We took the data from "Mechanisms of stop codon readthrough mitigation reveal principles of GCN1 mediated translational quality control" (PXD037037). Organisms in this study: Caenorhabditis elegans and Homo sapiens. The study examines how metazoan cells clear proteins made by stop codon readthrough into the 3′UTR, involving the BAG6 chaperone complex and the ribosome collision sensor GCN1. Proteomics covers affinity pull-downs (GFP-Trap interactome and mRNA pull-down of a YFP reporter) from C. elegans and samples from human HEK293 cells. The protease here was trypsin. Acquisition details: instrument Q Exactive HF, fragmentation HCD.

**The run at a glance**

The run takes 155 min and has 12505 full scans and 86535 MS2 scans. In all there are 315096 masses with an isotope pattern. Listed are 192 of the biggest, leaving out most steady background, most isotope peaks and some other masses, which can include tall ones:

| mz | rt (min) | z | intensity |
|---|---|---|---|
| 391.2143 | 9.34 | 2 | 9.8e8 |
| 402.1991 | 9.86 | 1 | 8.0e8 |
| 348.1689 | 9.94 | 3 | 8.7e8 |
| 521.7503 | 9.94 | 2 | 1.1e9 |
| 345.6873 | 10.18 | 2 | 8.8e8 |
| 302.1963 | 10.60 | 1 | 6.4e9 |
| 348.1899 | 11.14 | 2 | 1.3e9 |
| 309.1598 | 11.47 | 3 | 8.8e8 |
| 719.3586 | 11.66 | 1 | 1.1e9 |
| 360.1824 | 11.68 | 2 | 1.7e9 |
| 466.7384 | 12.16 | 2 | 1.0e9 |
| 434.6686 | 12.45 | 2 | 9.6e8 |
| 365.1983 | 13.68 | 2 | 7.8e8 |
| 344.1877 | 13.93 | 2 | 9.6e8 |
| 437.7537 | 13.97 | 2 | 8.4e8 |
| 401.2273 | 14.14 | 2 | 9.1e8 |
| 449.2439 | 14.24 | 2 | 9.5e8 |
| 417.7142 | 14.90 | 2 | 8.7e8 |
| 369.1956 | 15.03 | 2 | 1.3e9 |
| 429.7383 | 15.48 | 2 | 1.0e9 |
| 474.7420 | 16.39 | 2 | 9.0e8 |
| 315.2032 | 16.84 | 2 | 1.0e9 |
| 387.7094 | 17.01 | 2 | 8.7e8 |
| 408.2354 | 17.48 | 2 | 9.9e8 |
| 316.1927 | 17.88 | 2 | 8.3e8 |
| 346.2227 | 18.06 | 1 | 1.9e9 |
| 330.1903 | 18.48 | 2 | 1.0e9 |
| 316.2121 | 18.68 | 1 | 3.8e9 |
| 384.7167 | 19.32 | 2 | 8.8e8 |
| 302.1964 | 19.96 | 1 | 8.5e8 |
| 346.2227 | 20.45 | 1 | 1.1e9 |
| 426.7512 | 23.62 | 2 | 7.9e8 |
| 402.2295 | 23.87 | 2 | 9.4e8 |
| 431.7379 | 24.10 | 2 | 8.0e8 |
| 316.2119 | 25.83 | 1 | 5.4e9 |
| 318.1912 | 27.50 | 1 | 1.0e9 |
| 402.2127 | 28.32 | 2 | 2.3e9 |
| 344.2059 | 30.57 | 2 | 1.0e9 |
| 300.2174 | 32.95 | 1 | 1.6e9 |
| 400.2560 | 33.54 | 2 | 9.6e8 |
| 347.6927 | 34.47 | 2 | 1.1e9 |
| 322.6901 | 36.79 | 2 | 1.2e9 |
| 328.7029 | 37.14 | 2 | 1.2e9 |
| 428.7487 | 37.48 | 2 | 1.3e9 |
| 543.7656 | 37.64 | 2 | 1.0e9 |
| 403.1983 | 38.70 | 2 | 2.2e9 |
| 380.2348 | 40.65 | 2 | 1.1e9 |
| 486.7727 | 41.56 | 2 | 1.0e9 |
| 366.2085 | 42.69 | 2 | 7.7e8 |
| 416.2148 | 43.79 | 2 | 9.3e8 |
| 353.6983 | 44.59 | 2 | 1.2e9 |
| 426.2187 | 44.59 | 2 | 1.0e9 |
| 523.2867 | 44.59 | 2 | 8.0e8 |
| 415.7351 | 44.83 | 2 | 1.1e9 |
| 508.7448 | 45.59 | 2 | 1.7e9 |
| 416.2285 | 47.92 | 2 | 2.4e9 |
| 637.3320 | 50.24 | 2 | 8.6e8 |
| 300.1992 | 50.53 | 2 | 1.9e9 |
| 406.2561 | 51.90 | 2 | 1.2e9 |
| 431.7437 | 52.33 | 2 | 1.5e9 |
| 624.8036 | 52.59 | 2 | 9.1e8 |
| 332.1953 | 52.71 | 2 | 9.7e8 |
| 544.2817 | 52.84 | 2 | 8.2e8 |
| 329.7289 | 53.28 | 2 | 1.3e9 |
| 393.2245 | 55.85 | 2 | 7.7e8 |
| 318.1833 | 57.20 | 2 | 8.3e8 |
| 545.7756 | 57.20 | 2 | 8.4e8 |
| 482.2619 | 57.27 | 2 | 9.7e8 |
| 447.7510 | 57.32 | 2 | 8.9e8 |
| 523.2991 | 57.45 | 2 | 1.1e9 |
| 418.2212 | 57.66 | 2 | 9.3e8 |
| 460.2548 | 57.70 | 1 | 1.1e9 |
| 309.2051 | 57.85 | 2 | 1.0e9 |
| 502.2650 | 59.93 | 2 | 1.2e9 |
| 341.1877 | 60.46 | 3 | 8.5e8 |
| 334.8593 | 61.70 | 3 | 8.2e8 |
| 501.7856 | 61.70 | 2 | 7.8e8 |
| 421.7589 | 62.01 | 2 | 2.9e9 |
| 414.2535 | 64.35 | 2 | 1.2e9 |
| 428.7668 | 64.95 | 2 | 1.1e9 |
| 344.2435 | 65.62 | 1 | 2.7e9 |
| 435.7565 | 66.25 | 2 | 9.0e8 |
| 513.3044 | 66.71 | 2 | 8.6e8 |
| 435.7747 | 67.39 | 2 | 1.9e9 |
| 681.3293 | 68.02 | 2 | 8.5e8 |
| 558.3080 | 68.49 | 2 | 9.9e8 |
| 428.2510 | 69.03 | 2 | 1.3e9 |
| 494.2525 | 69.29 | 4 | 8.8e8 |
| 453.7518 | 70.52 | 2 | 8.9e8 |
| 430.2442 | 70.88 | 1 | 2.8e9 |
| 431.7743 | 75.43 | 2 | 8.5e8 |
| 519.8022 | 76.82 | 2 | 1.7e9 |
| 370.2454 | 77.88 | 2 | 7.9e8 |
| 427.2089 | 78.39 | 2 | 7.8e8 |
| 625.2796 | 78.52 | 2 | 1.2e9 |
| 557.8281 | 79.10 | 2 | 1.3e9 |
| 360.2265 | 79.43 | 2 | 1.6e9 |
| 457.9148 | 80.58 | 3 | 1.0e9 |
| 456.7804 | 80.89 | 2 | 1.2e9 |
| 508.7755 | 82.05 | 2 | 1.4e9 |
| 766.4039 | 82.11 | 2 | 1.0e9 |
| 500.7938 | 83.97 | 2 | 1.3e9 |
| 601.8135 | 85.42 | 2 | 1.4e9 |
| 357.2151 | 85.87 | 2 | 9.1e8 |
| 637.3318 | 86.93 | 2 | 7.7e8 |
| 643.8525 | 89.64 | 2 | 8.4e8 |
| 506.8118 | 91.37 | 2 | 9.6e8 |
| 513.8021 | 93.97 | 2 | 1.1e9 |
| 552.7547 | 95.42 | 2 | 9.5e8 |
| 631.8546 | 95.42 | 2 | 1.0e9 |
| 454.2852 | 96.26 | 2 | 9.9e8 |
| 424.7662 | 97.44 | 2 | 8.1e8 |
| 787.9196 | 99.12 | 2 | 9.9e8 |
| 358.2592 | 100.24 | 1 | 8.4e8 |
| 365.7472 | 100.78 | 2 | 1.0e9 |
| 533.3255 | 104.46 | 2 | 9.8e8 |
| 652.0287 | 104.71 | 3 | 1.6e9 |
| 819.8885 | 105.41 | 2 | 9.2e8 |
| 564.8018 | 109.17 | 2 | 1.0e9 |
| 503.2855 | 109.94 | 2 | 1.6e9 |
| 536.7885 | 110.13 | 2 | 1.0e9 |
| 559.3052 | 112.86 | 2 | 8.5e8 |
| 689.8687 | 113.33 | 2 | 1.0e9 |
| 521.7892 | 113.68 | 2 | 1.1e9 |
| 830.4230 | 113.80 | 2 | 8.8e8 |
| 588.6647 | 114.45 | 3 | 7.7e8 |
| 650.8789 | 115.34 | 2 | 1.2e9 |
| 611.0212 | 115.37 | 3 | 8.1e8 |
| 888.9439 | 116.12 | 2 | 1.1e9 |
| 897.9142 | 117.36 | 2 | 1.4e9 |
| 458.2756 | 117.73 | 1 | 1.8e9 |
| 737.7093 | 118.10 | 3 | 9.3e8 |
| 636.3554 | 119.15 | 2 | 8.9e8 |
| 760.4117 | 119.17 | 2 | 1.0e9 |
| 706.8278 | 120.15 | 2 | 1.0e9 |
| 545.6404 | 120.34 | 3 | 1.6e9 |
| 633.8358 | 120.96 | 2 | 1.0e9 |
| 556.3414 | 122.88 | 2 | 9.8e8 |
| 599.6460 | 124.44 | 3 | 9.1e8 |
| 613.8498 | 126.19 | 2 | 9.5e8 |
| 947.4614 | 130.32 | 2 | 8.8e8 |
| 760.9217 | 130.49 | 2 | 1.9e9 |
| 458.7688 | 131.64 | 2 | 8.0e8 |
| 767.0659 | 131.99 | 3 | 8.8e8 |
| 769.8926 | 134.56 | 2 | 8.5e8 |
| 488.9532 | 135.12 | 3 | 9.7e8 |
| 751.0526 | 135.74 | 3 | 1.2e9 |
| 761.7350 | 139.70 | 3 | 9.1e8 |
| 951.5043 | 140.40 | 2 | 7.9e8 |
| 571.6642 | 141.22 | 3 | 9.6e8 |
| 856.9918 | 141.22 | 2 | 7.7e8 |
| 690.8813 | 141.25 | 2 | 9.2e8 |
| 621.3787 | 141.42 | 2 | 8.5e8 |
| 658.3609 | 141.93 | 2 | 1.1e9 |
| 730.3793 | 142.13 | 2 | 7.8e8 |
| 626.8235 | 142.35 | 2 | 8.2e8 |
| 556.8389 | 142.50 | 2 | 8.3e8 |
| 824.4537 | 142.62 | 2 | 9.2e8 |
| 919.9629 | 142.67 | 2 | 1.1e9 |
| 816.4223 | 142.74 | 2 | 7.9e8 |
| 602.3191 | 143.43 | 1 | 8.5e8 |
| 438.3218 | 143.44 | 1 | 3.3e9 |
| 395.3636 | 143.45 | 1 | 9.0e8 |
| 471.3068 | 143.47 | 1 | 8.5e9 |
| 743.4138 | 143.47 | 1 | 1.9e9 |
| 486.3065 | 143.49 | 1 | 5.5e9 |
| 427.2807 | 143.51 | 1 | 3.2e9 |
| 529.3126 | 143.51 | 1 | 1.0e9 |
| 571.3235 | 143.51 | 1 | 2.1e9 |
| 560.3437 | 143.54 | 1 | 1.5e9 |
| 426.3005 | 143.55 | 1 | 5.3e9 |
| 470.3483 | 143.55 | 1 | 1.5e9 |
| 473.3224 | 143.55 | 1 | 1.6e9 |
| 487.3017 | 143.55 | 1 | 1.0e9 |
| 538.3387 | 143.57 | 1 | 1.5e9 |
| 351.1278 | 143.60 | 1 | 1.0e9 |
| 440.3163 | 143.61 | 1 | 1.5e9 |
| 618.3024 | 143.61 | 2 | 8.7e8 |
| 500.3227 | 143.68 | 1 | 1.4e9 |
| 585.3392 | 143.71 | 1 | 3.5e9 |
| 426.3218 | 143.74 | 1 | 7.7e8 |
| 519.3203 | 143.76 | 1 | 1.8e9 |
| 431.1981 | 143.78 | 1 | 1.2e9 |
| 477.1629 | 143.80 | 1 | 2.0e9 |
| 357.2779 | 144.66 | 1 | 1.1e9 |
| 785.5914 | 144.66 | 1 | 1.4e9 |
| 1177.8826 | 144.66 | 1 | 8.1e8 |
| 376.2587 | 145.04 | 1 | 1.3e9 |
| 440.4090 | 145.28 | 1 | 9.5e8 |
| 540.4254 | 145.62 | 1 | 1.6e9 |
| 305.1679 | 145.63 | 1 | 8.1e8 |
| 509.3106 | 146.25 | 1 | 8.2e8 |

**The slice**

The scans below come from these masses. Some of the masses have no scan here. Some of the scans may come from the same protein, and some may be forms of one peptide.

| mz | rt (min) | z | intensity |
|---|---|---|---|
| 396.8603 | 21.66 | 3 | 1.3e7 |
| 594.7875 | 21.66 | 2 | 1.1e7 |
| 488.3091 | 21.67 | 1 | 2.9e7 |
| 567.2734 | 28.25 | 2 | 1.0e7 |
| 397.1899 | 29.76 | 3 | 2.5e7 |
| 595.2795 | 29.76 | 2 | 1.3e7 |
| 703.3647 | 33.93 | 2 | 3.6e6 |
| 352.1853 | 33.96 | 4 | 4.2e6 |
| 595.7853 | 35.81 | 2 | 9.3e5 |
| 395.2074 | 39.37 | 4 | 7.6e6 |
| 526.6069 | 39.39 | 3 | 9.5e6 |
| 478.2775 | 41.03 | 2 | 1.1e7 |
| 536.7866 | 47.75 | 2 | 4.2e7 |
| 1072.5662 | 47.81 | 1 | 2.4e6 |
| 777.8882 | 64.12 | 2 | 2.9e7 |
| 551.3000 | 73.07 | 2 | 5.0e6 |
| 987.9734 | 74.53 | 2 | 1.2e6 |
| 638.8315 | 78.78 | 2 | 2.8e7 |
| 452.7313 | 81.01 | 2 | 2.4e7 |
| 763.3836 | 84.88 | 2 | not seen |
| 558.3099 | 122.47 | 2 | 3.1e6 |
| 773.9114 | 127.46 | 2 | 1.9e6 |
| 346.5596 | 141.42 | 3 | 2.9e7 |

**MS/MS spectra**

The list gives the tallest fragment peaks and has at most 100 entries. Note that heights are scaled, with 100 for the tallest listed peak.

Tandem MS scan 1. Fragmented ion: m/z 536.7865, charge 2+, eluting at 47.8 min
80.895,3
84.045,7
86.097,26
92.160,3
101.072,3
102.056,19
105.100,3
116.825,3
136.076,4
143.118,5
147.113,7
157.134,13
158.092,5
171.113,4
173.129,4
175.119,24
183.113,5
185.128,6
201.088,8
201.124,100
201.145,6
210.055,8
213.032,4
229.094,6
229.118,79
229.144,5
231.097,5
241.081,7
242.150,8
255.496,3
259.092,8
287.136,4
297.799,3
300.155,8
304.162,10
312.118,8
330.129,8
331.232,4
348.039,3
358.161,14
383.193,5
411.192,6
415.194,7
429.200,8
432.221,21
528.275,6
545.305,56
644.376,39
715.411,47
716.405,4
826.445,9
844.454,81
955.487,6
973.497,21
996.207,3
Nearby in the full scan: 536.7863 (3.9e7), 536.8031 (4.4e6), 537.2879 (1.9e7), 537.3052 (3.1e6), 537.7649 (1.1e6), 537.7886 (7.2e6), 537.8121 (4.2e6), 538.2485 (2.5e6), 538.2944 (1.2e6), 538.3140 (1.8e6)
Leading candidate: VEEAVLQER
Confidence in the match: 99%
Peak annotations:
- 84.045: imm(E-H2O)
- 86.097: imm(L/I)
- 101.072: imm(Q)
- 102.056: imm(E)
- 143.118: internal AV-CO
- 158.092: y1-NH3
- 171.113: internal AV
- 175.119: y1
- 201.088: internal EA
- 201.124: a2
- 229.118: b2
- 231.097: internal EE-CO
- 241.081: internal EE-H2O
- 242.150: internal LQ
- 259.092: internal EE
- 287.136: y2-NH3
- 300.155: internal EAV
- 304.162: y2
- 312.118: internal EEA-H2O
- 330.129: internal EEA
- 358.161: b3
- 411.192: b4-H2O
- 415.194: y3-NH3
- 429.200: b4
- 432.221: y3
- 545.305: y4
- 644.376: y5
- 715.411: y6
- 826.445: y7-H2O
- 844.454: y7
- 955.487: y8-H2O
- 973.497: y8

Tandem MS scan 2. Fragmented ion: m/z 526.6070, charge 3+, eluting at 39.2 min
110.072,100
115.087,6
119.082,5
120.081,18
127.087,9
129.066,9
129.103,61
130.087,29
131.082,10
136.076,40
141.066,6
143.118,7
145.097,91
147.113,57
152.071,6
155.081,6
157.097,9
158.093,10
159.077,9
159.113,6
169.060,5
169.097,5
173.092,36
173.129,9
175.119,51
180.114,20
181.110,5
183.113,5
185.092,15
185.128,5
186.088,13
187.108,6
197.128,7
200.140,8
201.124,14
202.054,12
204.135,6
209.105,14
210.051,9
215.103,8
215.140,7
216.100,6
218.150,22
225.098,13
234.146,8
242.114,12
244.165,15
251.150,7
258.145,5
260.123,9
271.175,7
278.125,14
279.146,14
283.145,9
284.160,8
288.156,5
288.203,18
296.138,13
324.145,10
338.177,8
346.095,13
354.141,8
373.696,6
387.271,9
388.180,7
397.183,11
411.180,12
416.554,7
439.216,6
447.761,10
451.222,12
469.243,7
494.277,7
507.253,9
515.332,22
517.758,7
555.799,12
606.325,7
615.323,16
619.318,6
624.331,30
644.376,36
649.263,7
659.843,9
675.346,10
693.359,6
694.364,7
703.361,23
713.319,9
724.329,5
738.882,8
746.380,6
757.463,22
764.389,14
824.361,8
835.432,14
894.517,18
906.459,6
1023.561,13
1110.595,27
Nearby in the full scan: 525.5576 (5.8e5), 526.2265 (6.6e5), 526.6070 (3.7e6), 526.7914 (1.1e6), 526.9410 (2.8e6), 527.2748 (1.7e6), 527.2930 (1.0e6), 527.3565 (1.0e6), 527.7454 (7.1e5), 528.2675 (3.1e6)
Leading candidate: TASAHSEHLEQVIR
Confidence in the match: 99%
Peak annotations:
- 110.072: imm(H)
- 131.082: internal AS-CO
- 141.066: internal AS-H2O
- 145.097: a2
- 155.081: b2-H2O
- 158.093: y1-NH3
- 159.077: internal AS
- 173.092: b2
- 175.119: y1
- 181.110: internal AH-CO
- 209.105: internal AH
- 225.098: internal HS
- 242.114: b3-H2O
- 251.150: internal HL
- 260.123: b3
- 271.175: y2-NH3
- 278.125: b6^2
- 288.203: y2
- 296.138: internal SAH
- 354.141: internal HSE
- 387.271: y3
- 411.180: b8^2
- 447.761: y7^2
- 469.243: y12^3
- 515.332: y4
- 555.799: y9^2
- 615.323: y10-H2O^2
- 624.331: y10^2
- 644.376: y5
- 659.843: y11^2
- 694.364: y12-H2O^2
- 703.361: y12^2
- 738.882: y13^2
- 757.463: y6
- 894.517: y7
- 1023.561: y8
- 1110.595: y9

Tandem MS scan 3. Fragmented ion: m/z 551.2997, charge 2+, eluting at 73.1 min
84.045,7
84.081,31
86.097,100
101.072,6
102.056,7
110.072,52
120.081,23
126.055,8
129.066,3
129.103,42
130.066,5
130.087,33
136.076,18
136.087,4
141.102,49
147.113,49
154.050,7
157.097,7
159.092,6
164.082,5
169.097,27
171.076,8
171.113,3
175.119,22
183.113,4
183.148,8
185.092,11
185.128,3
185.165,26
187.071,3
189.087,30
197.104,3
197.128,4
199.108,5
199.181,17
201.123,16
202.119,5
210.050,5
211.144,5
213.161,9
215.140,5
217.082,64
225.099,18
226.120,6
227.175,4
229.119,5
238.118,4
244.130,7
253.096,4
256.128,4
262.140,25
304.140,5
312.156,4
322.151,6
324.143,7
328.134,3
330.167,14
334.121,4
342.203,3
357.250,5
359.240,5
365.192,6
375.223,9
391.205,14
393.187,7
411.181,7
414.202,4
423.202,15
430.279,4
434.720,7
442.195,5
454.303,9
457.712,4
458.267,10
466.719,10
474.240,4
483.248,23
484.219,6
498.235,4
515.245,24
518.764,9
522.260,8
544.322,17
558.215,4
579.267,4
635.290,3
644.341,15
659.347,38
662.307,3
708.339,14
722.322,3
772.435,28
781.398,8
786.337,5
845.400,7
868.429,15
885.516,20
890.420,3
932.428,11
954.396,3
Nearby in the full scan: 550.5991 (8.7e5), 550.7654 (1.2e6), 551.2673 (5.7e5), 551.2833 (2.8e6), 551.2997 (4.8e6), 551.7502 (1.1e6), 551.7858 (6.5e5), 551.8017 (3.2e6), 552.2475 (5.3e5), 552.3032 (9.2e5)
Leading candidate: SELIDNAAIR
Confidence in the match: 99%
Peak annotations:
- 84.045: imm(E-H2O)
- 86.097: imm(L/I)
- 102.056: imm(E)
- 175.119: y1
- 189.087: a2
- 217.082: b2
- 312.156: b3-H2O
- 330.167: b3
- 342.203: internal LID
- 359.240: y3
- 430.279: y4
- 544.322: y5
- 659.347: y6
- 772.435: y7
- 885.516: y8

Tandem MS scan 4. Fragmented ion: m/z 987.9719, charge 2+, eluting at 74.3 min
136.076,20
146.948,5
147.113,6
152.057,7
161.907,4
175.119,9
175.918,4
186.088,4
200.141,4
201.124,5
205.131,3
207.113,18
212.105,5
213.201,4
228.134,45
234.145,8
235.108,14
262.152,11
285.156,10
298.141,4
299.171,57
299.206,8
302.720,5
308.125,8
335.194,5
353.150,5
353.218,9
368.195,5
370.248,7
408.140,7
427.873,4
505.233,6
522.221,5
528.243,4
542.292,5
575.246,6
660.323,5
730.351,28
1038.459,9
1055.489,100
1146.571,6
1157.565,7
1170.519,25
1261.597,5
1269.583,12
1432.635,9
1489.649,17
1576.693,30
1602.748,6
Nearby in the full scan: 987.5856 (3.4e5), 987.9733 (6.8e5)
Leading candidate: LNAVSGYVDPNNPQNESR at M+1
Confidence in the match: 99%
Peak annotations:
- 136.076: imm(Y)
- 175.119: y1
- 186.088: internal NA
- 200.141: a2
- 228.134: b2
- 262.152: y2
- 285.156: internal NAV
- 299.171: b3
- 308.125: internal SGY
- 505.233: y4
- 528.243: y9^2
- 542.292: b6
- 730.351: y6
- 1038.459: y9-NH3
- 1055.489: y9
- 1170.519: y10
- 1269.583: y11
- 1432.635: y12
- 1489.649: y13
- 1576.693: y14

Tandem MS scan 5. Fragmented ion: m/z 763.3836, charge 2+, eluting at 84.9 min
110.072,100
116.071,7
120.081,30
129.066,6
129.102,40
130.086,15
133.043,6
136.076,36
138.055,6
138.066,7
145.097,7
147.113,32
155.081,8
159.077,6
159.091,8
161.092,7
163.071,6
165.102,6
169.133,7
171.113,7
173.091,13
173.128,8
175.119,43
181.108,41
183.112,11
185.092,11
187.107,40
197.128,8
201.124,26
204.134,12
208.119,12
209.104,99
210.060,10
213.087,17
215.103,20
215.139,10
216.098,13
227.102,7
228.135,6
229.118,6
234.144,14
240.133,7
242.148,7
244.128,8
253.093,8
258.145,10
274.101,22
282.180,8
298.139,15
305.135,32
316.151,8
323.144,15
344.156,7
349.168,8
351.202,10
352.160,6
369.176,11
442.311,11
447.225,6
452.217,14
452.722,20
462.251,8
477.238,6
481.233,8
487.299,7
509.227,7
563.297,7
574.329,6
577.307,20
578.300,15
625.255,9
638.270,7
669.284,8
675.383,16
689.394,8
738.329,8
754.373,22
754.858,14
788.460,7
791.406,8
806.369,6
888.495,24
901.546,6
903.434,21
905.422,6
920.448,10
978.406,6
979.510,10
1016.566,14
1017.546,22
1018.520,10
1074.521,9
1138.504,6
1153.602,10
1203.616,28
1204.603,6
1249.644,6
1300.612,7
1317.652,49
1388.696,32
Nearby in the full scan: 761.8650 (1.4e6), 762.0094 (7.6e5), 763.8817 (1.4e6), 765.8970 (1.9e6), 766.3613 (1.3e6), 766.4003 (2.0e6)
Leading candidate: HANWENVTSALQR
Confidence in the match: 99%
Peak annotations:
- 110.072: imm(H)
- 159.091: imm(W)
- 175.119: y1
- 181.108: a2
- 209.104: b2
- 305.135: b3-H2O
- 323.144: b3
- 481.233: a4
- 487.299: y4
- 509.227: b4
- 574.329: y5
- 638.270: b5
- 675.383: y6
- 754.373: precursor-H2O^2
- 754.858: precursor-NH3^2
- 888.495: y8
- 1017.546: y9
- 1203.616: y10
- 1300.612: y11-NH3
- 1317.652: y11
- 1388.696: y12

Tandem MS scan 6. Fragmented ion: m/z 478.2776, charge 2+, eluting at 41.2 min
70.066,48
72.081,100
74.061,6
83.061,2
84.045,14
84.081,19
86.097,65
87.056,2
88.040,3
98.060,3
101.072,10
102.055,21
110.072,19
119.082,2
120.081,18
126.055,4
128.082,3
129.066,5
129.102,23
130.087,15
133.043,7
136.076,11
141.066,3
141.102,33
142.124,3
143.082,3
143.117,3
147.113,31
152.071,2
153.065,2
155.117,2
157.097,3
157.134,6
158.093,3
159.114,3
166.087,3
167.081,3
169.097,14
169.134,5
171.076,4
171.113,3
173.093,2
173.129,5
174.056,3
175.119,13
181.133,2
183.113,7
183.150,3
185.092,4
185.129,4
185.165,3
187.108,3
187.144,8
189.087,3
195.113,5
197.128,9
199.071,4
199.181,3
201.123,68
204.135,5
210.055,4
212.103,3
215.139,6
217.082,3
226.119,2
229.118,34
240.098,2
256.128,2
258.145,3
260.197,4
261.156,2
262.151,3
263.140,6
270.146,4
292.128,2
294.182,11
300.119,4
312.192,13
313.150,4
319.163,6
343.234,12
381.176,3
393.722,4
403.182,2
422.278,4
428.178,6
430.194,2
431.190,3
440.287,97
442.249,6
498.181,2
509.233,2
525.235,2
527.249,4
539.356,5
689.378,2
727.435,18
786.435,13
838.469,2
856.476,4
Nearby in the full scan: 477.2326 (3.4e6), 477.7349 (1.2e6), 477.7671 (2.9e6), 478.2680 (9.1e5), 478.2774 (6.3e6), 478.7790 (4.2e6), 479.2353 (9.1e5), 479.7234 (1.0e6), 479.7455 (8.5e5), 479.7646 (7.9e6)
Leading candidate: VESTVPPVK
Confidence in the match: 99%
Peak annotations:
- 70.066: imm(P)
- 72.081: imm(V)
- 74.061: imm(T)
- 84.045: imm(E-H2O)
- 84.081: imm(K-NH3)
- 102.055: imm(E)
- 129.102: y1-H2O
- 130.087: y1-NH3
- 147.113: y1
- 169.134: internal VP-CO
- 171.076: internal ST-H2O
- 189.087: internal ST
- 195.113: internal PP
- 197.128: internal VP
- 199.071: internal ES-H2O
- 201.123: a2
- 217.082: internal ES
- 229.118: b2
- 294.182: internal VPP
- 312.192: y6-NH3^2
- 343.234: y3
- 422.278: y4-H2O
- 440.287: y4
- 539.356: y5
- 727.435: y7
- 838.469: y8-H2O
- 856.476: y8

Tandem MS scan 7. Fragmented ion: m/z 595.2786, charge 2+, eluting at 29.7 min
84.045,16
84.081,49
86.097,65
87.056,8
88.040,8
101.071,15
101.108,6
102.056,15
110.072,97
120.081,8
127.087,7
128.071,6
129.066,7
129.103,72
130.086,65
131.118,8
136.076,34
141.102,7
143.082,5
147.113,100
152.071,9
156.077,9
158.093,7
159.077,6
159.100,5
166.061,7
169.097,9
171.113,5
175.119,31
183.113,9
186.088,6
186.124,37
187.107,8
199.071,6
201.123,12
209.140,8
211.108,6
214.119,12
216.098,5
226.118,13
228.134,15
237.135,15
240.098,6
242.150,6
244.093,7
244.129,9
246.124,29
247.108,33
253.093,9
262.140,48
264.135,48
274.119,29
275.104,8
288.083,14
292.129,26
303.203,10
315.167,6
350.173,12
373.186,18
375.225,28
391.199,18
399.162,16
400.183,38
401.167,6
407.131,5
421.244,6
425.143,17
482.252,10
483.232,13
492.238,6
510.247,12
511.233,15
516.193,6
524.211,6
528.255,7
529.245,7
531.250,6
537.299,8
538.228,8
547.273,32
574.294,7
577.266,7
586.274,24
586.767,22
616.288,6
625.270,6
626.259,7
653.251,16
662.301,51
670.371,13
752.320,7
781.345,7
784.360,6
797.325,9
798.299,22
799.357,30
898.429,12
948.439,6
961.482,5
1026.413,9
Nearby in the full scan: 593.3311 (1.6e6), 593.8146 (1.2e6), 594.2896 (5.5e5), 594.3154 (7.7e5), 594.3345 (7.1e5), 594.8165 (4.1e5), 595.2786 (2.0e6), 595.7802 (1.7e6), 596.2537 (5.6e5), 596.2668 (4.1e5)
Leading candidate: QYVHN[Deamidated]GDLDK
Confidence in the match: 99%
Peak annotations:
- 84.045: imm(Q-NH3)
- 84.081: imm(K-NH3)
- 86.097: imm(L/I)
- 88.040: imm(D)
- 101.071: a1
- 101.108: imm(K)
- 110.072: imm(H)
- 129.103: y1-H2O
- 130.086: y1-NH3
- 136.076: imm(Y)
- 147.113: y1
- 209.140: internal VH-CO
- 237.135: internal VH
- 244.129: y2-H2O
- 253.093: internal HN[Deamidated]
- 262.140: y2
- 264.135: a2
- 274.119: b2-H2O
- 275.104: b2-NH3
- 288.083: internal N[Deamidated]GD
- 292.129: b2
- 373.186: b3-H2O
- 375.225: y3
- 391.199: b3
- 399.162: b7-H2O^2
- 400.183: y7^2
- 401.167: internal N[Deamidated]GDL
- 425.143: internal HN[Deamidated]GD
- 510.247: b4-H2O
- 511.233: b4-NH3
- 528.255: b4
- 531.250: y9^2
- 547.273: y5
- 586.274: precursor-H2O^2
- 586.767: precursor-NH3^2
- 625.270: b5-H2O
- 626.259: b5-NH3
- 662.301: y6
- 781.345: y7-H2O
- 797.325: b7-H2O
- 798.299: b7-NH3
- 799.357: y7
- 898.429: y8
- 1026.413: b9-NH3

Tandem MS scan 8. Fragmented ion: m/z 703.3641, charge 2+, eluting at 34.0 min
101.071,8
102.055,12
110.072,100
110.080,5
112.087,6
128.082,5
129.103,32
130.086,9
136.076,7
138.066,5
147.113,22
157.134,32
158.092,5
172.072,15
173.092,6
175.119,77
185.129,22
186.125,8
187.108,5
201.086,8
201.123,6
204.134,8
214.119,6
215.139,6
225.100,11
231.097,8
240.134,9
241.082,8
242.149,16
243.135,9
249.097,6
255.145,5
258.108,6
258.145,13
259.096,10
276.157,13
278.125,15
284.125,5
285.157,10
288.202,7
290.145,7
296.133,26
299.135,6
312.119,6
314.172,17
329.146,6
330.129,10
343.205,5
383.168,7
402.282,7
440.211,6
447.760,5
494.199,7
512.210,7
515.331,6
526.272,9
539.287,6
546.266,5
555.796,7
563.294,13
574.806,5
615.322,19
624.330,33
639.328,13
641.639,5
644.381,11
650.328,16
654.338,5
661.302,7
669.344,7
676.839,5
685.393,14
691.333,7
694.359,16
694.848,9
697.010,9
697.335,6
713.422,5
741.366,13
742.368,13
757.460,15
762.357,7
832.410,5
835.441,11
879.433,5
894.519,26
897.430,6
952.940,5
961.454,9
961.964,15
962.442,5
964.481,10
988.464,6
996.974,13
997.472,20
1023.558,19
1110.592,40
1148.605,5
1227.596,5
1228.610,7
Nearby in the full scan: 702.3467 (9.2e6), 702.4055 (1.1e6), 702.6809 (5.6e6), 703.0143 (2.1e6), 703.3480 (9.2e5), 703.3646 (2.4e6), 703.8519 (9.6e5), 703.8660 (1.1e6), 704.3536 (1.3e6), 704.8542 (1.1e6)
Relative to scan 2, the neutral mass is about 172.09 Da lighter. Recurring here: that scan's y5, y6, y7, y7^2, y8, y9, y9^2 and y10^2.
Leading candidate: SAHSEHLEQVIR
Confidence in the match: 99%
Peak annotations:
- 101.071: imm(Q)
- 102.055: imm(E)
- 110.072: imm(H)
- 112.087: imm(R-NH3)
- 158.092: y1-NH3
- 175.119: y1
- 278.125: b3-H2O
- 288.202: y2
- 296.133: b3
- 383.168: b4
- 447.760: y7^2
- 494.199: b5-H2O
- 512.210: b5
- 515.331: y4
- 555.796: y9^2
- 615.322: y10-H2O^2
- 624.330: y10^2
- 644.381: y5
- 694.359: precursor-H2O^2
- 694.848: precursor-NH3^2
- 757.460: y6
- 762.357: b7
- 894.519: y7
- 1023.558: y8
- 1110.592: y9

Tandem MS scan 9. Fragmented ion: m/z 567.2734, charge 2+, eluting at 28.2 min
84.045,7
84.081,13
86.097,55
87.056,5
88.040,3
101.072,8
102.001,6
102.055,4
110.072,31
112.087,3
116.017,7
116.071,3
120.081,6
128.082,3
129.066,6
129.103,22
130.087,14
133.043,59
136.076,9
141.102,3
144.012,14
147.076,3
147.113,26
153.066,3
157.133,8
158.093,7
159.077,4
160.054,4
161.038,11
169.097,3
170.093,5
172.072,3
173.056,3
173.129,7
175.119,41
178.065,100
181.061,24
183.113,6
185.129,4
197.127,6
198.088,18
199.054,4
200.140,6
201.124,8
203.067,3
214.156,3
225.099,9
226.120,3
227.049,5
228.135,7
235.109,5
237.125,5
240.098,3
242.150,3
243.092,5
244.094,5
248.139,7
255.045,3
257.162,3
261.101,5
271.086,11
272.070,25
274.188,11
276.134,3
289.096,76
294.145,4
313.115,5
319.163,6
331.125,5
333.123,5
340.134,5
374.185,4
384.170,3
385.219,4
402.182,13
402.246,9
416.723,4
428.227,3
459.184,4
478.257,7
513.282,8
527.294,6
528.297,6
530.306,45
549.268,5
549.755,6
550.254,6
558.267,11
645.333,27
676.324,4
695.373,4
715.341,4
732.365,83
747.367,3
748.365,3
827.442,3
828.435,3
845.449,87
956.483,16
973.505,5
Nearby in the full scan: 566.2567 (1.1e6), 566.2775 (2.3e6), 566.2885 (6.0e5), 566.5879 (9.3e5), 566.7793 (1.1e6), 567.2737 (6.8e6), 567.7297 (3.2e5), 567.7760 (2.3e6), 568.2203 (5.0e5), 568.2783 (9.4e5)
Leading candidate: C[Carbamidomethyl]QLSDQQVR
Confidence in the match: 99%
Peak annotations:
- 84.045: imm(Q-NH3)
- 86.097: imm(L/I)
- 88.040: imm(D)
- 101.072: imm(Q)
- 112.087: imm(R-NH3)
- 133.043: a1
- 158.093: y1-NH3
- 173.129: internal LS-CO
- 175.119: y1
- 183.113: internal LS-H2O
- 200.140: internal QV-CO
- 201.124: internal LS
- 203.067: internal SD
- 214.156: internal QL-CO
- 228.135: internal QV
- 242.150: internal QL
- 244.094: internal DQ
- 257.162: y2-NH3
- 261.101: a2
- 271.086: b2-H2O
- 272.070: b2-NH3
- 274.188: y2
- 289.096: b2
- 313.115: internal SDQ-H2O
- 331.125: internal SDQ
- 374.185: a3
- 384.170: b3-H2O
- 385.219: y3-NH3
- 402.182: b3
- 402.246: y3
- 459.184: internal SDQQ
- 478.257: y8-H2O^2
- 513.282: y4-NH3
- 530.306: y4
- 558.267: precursor-H2O^2
- 645.333: y5
- 715.341: y6-NH3
- 732.365: y6
- 827.442: y7-H2O
- 845.449: y7
- 956.483: y8-NH3
- 973.505: y8

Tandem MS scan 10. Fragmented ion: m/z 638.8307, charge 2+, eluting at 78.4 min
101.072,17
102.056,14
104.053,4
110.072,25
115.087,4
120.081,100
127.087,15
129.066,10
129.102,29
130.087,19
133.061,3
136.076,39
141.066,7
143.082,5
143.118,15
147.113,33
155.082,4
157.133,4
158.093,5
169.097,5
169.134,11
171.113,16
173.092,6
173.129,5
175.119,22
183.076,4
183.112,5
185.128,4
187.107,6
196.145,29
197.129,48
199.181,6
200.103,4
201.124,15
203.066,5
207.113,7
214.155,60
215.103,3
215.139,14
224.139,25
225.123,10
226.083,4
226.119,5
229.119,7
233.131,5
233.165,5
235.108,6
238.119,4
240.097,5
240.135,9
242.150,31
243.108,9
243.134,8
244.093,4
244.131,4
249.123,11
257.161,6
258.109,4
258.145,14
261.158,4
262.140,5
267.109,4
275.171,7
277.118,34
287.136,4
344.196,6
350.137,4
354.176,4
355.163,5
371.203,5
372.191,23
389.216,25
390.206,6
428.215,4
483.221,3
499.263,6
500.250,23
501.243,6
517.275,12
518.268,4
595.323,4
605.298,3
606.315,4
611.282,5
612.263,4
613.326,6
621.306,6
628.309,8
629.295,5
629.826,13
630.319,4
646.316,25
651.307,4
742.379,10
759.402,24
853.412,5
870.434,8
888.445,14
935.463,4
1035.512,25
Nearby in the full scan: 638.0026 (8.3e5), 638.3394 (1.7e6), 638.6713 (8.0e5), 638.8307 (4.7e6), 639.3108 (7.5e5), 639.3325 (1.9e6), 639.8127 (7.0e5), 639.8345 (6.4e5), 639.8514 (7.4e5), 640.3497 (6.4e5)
Leading candidate: QLFEIEQNQK
Confidence in the match: 99%
Peak annotations:
- 101.072: a1
- 102.056: imm(E)
- 120.081: imm(F)
- 129.102: y1-H2O
- 130.087: y1-NH3
- 147.113: y1
- 214.155: a2
- 215.139: internal EI-CO
- 224.139: b2-H2O
- 225.123: b2-NH3
- 233.165: internal LF-CO
- 240.097: internal EQ-H2O
- 242.150: b2
- 243.108: internal QN
- 243.134: internal EI
- 249.123: internal FE-CO
- 257.161: y2-H2O
- 258.109: internal EQ
- 258.145: y2-NH3
- 261.158: internal LF
- 275.171: y2
- 277.118: internal FE
- 371.203: b3-H2O
- 372.191: b3-NH3
- 389.216: b3
- 390.206: internal LFE
- 499.263: y4-H2O
- 500.250: b4-H2O
- 501.243: b4-NH3
- 517.275: y4
- 518.268: b4
- 613.326: b5-H2O
- 628.309: y5-H2O
- 629.295: y5-NH3
- 629.826: precursor-H2O^2
- 630.319: precursor-NH3^2
- 646.316: y5
- 742.379: b6-H2O
- 759.402: y6
- 870.434: b7-H2O
- 888.445: b7
- 1035.512: y8

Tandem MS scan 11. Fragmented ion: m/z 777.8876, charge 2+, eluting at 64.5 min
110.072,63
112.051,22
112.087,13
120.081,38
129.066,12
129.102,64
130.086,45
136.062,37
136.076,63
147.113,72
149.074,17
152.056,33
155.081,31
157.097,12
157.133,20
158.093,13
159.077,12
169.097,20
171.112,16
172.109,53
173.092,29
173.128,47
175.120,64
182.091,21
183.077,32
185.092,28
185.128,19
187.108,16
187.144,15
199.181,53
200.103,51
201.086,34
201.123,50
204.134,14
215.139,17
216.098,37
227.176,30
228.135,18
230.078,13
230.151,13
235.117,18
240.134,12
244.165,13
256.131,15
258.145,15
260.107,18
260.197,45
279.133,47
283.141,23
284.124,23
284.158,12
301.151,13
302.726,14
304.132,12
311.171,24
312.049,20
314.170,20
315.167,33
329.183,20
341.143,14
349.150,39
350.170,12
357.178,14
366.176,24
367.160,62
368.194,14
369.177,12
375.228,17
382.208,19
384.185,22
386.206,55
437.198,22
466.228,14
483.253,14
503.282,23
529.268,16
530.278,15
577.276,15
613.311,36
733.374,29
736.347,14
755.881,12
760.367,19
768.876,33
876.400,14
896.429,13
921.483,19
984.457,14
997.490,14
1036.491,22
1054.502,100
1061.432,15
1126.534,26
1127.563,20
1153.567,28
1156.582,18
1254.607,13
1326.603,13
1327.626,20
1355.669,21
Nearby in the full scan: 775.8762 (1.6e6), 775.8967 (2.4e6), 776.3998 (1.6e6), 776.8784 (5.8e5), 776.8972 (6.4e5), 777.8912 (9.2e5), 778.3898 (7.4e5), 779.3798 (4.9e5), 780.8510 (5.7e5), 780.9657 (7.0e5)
Leading candidate: QATTVGTYTEQDLK
Confidence in the match: 99%
Peak annotations:
- 129.102: y1-H2O
- 130.086: y1-NH3
- 136.076: imm(Y)
- 147.113: y1
- 172.109: a2
- 182.091: b2-H2O
- 183.077: b2-NH3
- 200.103: b2
- 240.134: internal TVG-H2O
- 258.145: internal TVG
- 260.197: y2
- 283.141: b3-H2O
- 284.124: b3-NH3
- 301.151: b3
- 357.178: internal QDL
- 375.228: y3
- 384.185: b4-H2O
- 483.253: b5-H2O
- 503.282: y4
- 733.374: y6
- 768.876: precursor-H2O^2
- 896.429: y7
- 997.490: y8
- 1036.491: y9-H2O
- 1054.502: y9
- 1153.567: y10
- 1254.607: y11
- 1355.669: y12

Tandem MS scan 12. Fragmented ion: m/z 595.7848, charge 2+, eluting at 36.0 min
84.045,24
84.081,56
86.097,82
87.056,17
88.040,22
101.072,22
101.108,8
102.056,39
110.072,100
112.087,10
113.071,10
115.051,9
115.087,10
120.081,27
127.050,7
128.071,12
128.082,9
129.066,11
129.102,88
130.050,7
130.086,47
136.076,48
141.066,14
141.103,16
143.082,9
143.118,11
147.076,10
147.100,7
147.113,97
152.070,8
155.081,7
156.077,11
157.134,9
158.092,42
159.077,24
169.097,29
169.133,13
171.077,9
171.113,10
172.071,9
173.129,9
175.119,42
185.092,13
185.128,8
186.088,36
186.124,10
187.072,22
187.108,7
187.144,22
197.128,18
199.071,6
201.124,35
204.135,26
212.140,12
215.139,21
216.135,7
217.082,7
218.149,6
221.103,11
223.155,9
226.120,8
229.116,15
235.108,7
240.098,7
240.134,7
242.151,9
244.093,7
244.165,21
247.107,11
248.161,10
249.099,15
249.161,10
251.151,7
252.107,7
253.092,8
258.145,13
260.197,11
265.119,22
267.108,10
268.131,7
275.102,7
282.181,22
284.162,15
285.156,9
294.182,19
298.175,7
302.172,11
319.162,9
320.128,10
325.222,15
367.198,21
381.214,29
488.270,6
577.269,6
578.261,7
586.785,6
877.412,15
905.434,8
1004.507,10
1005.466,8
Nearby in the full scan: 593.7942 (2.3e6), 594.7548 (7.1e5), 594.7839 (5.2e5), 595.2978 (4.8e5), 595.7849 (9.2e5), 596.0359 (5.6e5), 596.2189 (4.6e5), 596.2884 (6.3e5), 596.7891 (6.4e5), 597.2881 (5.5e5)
Leading candidate: NAQSLQNMER
Confidence in the match: 90%
Peak annotations:
- 84.045: imm(E-H2O)
- 86.097: imm(L/I)
- 87.056: a1
- 101.072: imm(Q)
- 102.056: imm(E)
- 112.087: imm(R-NH3)
- 158.092: a2
- 175.119: y1
- 186.088: b2
- 586.785: precursor-H2O^2
- 877.412: y7
- 1005.466: y8

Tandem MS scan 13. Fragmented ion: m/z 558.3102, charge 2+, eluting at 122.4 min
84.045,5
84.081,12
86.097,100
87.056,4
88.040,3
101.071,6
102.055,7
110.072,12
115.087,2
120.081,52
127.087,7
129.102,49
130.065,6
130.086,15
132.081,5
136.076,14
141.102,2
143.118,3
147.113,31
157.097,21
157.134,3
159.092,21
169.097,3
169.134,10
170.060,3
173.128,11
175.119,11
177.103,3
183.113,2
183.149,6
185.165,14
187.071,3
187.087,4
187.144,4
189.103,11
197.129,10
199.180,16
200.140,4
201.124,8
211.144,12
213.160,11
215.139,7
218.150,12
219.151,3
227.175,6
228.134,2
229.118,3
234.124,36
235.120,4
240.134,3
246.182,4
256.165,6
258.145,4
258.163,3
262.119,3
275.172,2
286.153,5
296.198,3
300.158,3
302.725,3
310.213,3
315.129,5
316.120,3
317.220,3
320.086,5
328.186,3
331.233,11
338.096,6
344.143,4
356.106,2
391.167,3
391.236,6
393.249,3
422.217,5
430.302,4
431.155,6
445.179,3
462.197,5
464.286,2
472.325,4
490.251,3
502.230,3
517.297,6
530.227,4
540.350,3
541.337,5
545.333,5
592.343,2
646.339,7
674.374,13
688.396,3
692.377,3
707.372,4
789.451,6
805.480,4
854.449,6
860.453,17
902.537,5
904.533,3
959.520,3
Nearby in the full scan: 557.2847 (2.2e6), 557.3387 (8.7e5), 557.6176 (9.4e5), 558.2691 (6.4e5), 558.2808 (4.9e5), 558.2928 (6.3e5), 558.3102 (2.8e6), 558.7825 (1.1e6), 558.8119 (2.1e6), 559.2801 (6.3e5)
Leading candidate: GVVWEDVLAK
Confidence in the match: 99%
Peak annotations:
- 84.045: imm(E-H2O)
- 84.081: imm(K-NH3)
- 86.097: imm(L/I)
- 88.040: imm(D)
- 102.055: imm(E)
- 129.102: a2
- 130.086: y1-NH3
- 147.113: y1
- 157.097: b2
- 159.092: imm(W)
- 200.140: y2-H2O
- 201.124: y2-NH3
- 218.150: y2
- 219.151: y2 13C
- 256.165: b3
- 328.186: internal DVL
- 331.233: y3
- 344.143: internal EDV
- 422.217: y7-NH3^2
- 430.302: y4
- 431.155: internal WED
- 530.227: internal VWED
- 545.333: y5
- 674.374: y6
- 860.453: y7
- 959.520: y8

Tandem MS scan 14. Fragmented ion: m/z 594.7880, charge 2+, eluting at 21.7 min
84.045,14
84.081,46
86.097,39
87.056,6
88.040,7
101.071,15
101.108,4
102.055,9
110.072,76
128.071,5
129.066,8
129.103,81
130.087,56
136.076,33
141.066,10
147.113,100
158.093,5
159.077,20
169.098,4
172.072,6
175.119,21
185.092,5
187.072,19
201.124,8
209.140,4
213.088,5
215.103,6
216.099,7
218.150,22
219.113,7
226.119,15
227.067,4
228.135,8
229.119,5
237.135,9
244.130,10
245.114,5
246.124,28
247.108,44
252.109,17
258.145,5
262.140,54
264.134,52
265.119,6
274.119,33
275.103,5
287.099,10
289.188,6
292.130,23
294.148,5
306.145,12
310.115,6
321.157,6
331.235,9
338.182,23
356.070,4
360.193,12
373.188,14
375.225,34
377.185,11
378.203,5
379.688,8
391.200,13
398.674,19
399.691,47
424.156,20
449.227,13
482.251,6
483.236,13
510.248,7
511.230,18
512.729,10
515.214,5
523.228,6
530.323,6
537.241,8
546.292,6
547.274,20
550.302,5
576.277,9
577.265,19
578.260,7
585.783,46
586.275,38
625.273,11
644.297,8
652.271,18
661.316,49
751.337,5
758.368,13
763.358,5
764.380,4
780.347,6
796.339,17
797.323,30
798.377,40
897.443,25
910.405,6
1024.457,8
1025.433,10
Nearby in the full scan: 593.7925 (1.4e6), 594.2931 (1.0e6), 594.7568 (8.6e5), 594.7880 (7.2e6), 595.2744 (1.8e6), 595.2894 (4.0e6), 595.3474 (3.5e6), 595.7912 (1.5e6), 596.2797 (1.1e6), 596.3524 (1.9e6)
Compared with scan 7, the neutral mass is about 0.98 Da lighter. The peaks in common include that scan's b2, b3, y1, y2, y3 and y5. Shifted by that mass, divided by the ion's charge: scan 7's y6 to 661.316, y7 to 798.377, y7^2 to 399.691, y8 to 897.443.
Leading candidate: QYVHNGDLDK
Confidence in the match: 99%
Peak annotations:
- 84.045: imm(Q-NH3)
- 84.081: imm(K-NH3)
- 86.097: imm(L/I)
- 87.056: imm(N)
- 88.040: imm(D)
- 101.071: a1
- 101.108: imm(K)
- 110.072: imm(H)
- 129.103: y1-H2O
- 130.087: y1-NH3
- 136.076: imm(Y)
- 147.113: y1
- 172.072: internal NG
- 201.124: internal DL-CO
- 209.140: internal VH-CO
- 229.119: internal DL
- 237.135: internal VH
- 244.130: y2-H2O
- 245.114: y2-NH3
- 252.109: internal HN
- 262.140: y2
- 264.134: a2
- 274.119: b2-H2O
- 275.103: b2-NH3
- 287.099: internal NGD
- 292.130: b2
- 373.188: b3-H2O
- 375.225: y3
- 391.200: b3
- 398.674: b7-H2O^2
- 399.691: y7^2
- 424.156: internal HNGD
- 449.227: y8^2
- 510.248: b4-H2O
- 511.230: b4-NH3
- 512.729: b9-H2O^2
- 547.274: y5
- 585.783: precursor-H2O^2
- 586.275: precursor-NH3^2
- 625.273: b5-NH3
- 661.316: y6
- 796.339: b7-H2O
- 797.323: b7-NH3
- 798.377: y7
- 897.443: y8
- 910.405: b8-NH3
- 1024.457: b9-H2O
- 1025.433: b9-NH3

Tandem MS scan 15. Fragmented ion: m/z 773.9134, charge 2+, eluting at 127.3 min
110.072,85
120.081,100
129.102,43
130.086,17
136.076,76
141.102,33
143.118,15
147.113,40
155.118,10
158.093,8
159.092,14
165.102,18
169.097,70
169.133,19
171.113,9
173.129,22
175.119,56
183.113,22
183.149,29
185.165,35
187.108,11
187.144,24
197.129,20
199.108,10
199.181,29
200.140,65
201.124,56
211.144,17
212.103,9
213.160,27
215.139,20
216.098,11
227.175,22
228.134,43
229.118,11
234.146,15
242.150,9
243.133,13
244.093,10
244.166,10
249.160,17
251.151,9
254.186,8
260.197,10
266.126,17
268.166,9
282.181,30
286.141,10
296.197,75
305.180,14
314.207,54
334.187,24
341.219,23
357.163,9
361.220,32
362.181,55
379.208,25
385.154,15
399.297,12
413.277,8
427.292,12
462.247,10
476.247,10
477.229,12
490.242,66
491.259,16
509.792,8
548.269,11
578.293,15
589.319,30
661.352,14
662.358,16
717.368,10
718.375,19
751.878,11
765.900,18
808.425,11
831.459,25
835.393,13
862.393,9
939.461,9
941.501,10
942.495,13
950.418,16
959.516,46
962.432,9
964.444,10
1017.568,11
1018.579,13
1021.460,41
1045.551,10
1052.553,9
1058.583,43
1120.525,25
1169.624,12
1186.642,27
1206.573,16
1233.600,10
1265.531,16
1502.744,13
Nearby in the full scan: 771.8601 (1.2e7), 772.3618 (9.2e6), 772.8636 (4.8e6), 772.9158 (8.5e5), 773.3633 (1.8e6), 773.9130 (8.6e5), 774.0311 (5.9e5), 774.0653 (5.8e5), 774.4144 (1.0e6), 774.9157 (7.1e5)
Leading candidate: LSLLVADQESWASK
Confidence in the match: 99%
Peak annotations:
- 129.102: y1-H2O
- 130.086: y1-NH3
- 147.113: y1
- 159.092: imm(W)
- 173.129: a2
- 183.113: b2-H2O
- 201.124: b2
- 234.146: y2
- 286.141: internal VAD
- 296.197: b3-H2O
- 305.180: y3
- 314.207: b3
- 399.297: a4
- 413.277: internal SLLV
- 427.292: b4
- 491.259: y4
- 578.293: y5
- 717.368: y13^2
- 835.393: y7
- 950.418: y8
- 1021.460: y9
- 1120.525: y10
- 1233.600: y11

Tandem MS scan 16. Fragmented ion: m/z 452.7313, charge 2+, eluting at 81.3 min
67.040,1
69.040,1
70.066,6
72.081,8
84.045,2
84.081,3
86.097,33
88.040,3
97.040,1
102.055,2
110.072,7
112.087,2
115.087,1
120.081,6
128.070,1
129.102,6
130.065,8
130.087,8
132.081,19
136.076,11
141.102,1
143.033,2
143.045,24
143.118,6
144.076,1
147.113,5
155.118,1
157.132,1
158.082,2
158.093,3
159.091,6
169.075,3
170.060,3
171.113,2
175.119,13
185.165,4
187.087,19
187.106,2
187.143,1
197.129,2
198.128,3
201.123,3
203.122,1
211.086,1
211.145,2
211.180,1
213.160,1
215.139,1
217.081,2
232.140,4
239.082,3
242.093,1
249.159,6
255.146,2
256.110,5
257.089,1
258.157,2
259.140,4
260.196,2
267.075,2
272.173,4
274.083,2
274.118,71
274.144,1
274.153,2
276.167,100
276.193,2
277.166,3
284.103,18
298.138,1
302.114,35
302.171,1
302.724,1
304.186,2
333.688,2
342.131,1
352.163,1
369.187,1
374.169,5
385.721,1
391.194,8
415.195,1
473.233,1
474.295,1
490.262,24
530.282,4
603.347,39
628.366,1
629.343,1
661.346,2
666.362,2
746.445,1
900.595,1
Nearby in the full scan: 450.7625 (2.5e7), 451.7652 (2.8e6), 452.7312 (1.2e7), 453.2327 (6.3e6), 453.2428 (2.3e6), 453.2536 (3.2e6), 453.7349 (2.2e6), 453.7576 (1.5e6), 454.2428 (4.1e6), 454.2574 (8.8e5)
Leading candidate: DWIVDTR
Confidence in the match: 95%
Peak annotations:
- 72.081: imm(V)
- 86.097: imm(L/I)
- 88.040: a1
- 112.087: imm(R-NH3)
- 158.093: y1-NH3
- 159.091: imm(W)
- 175.119: y1
- 185.165: internal IV-CO
- 213.160: internal IV
- 217.081: internal DT
- 258.157: y2-H2O
- 259.140: y2-NH3
- 274.118: a2
- 276.167: y2
- 284.103: b2-H2O
- 302.114: b2
- 374.169: y3-NH3
- 391.194: y3
- 415.195: b3
- 473.233: y4-NH3
- 490.262: y4
- 603.347: y5

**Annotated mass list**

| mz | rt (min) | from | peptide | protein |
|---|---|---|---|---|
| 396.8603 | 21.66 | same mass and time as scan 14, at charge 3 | QYVHNGDLDK | immt-1 |
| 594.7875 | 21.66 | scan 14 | QYVHNGDLDK | immt-1 |
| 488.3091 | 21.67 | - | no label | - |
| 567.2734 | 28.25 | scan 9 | C[Carbamidomethyl]QLSDQQVR | immt-1 |
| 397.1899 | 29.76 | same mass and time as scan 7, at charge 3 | QYVHN[Deamidated]GDLDK | immt-1 |
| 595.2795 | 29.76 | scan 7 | QYVHN[Deamidated]GDLDK | immt-1 |
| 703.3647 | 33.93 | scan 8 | SAHSEHLEQVIR | immt-1 |
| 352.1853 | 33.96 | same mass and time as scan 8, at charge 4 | SAHSEHLEQVIR | immt-1 |
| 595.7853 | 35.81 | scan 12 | NAQSLQNMER | sax-2 |
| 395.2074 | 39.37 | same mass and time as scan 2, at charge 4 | TASAHSEHLEQVIR | immt-1 |
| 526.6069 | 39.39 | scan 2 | TASAHSEHLEQVIR | immt-1 |
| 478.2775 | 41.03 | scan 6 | VESTVPPVK | immt-1 |
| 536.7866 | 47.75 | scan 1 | VEEAVLQER | immt-1 |
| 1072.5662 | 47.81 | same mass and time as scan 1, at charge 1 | VEEAVLQER | immt-1 |
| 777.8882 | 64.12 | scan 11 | QATTVGTYTEQDLK | immt-1 |
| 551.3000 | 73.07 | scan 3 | SELIDNAAIR | 1-phosphatidylinositol 4-kinase (Q9XW63) |
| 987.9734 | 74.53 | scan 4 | LNAVSGYVDPNNPQNESR at M+1 | sax-2 |
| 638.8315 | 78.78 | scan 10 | QLFEIEQNQK | immt-1 |
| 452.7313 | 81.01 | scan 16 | DWIVDTR | immt-1 |
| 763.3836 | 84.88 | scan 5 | HANWENVTSALQR | immt-1 |
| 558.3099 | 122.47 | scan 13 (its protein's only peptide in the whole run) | GVVWEDVLAK | Protein kinase domain-containing protein (Q19858) (rests on one peptide) |
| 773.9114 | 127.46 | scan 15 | LSLLVADQESWASK | sax-2 |
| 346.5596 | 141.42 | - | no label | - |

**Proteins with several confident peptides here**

- Scans 1, 2, 5, 6, 7, 8, 9, 10, 11, 14 and 16: 10 peptides of MICOS complex subunit MIC60-1 (immt-1, Q22505). These scans cover residues 71-79, 208-220, 347-355, 416-429, 433-451, 543-556, 621-630 and 648-654 of its 679 residues.
- Scans 4, 12 and 15: 3 peptides of SAX-2 (sax-2, Q5UBX5). These scans cover residues 935-952, 1930-1943 and 2880-2889 of its 2914 residues.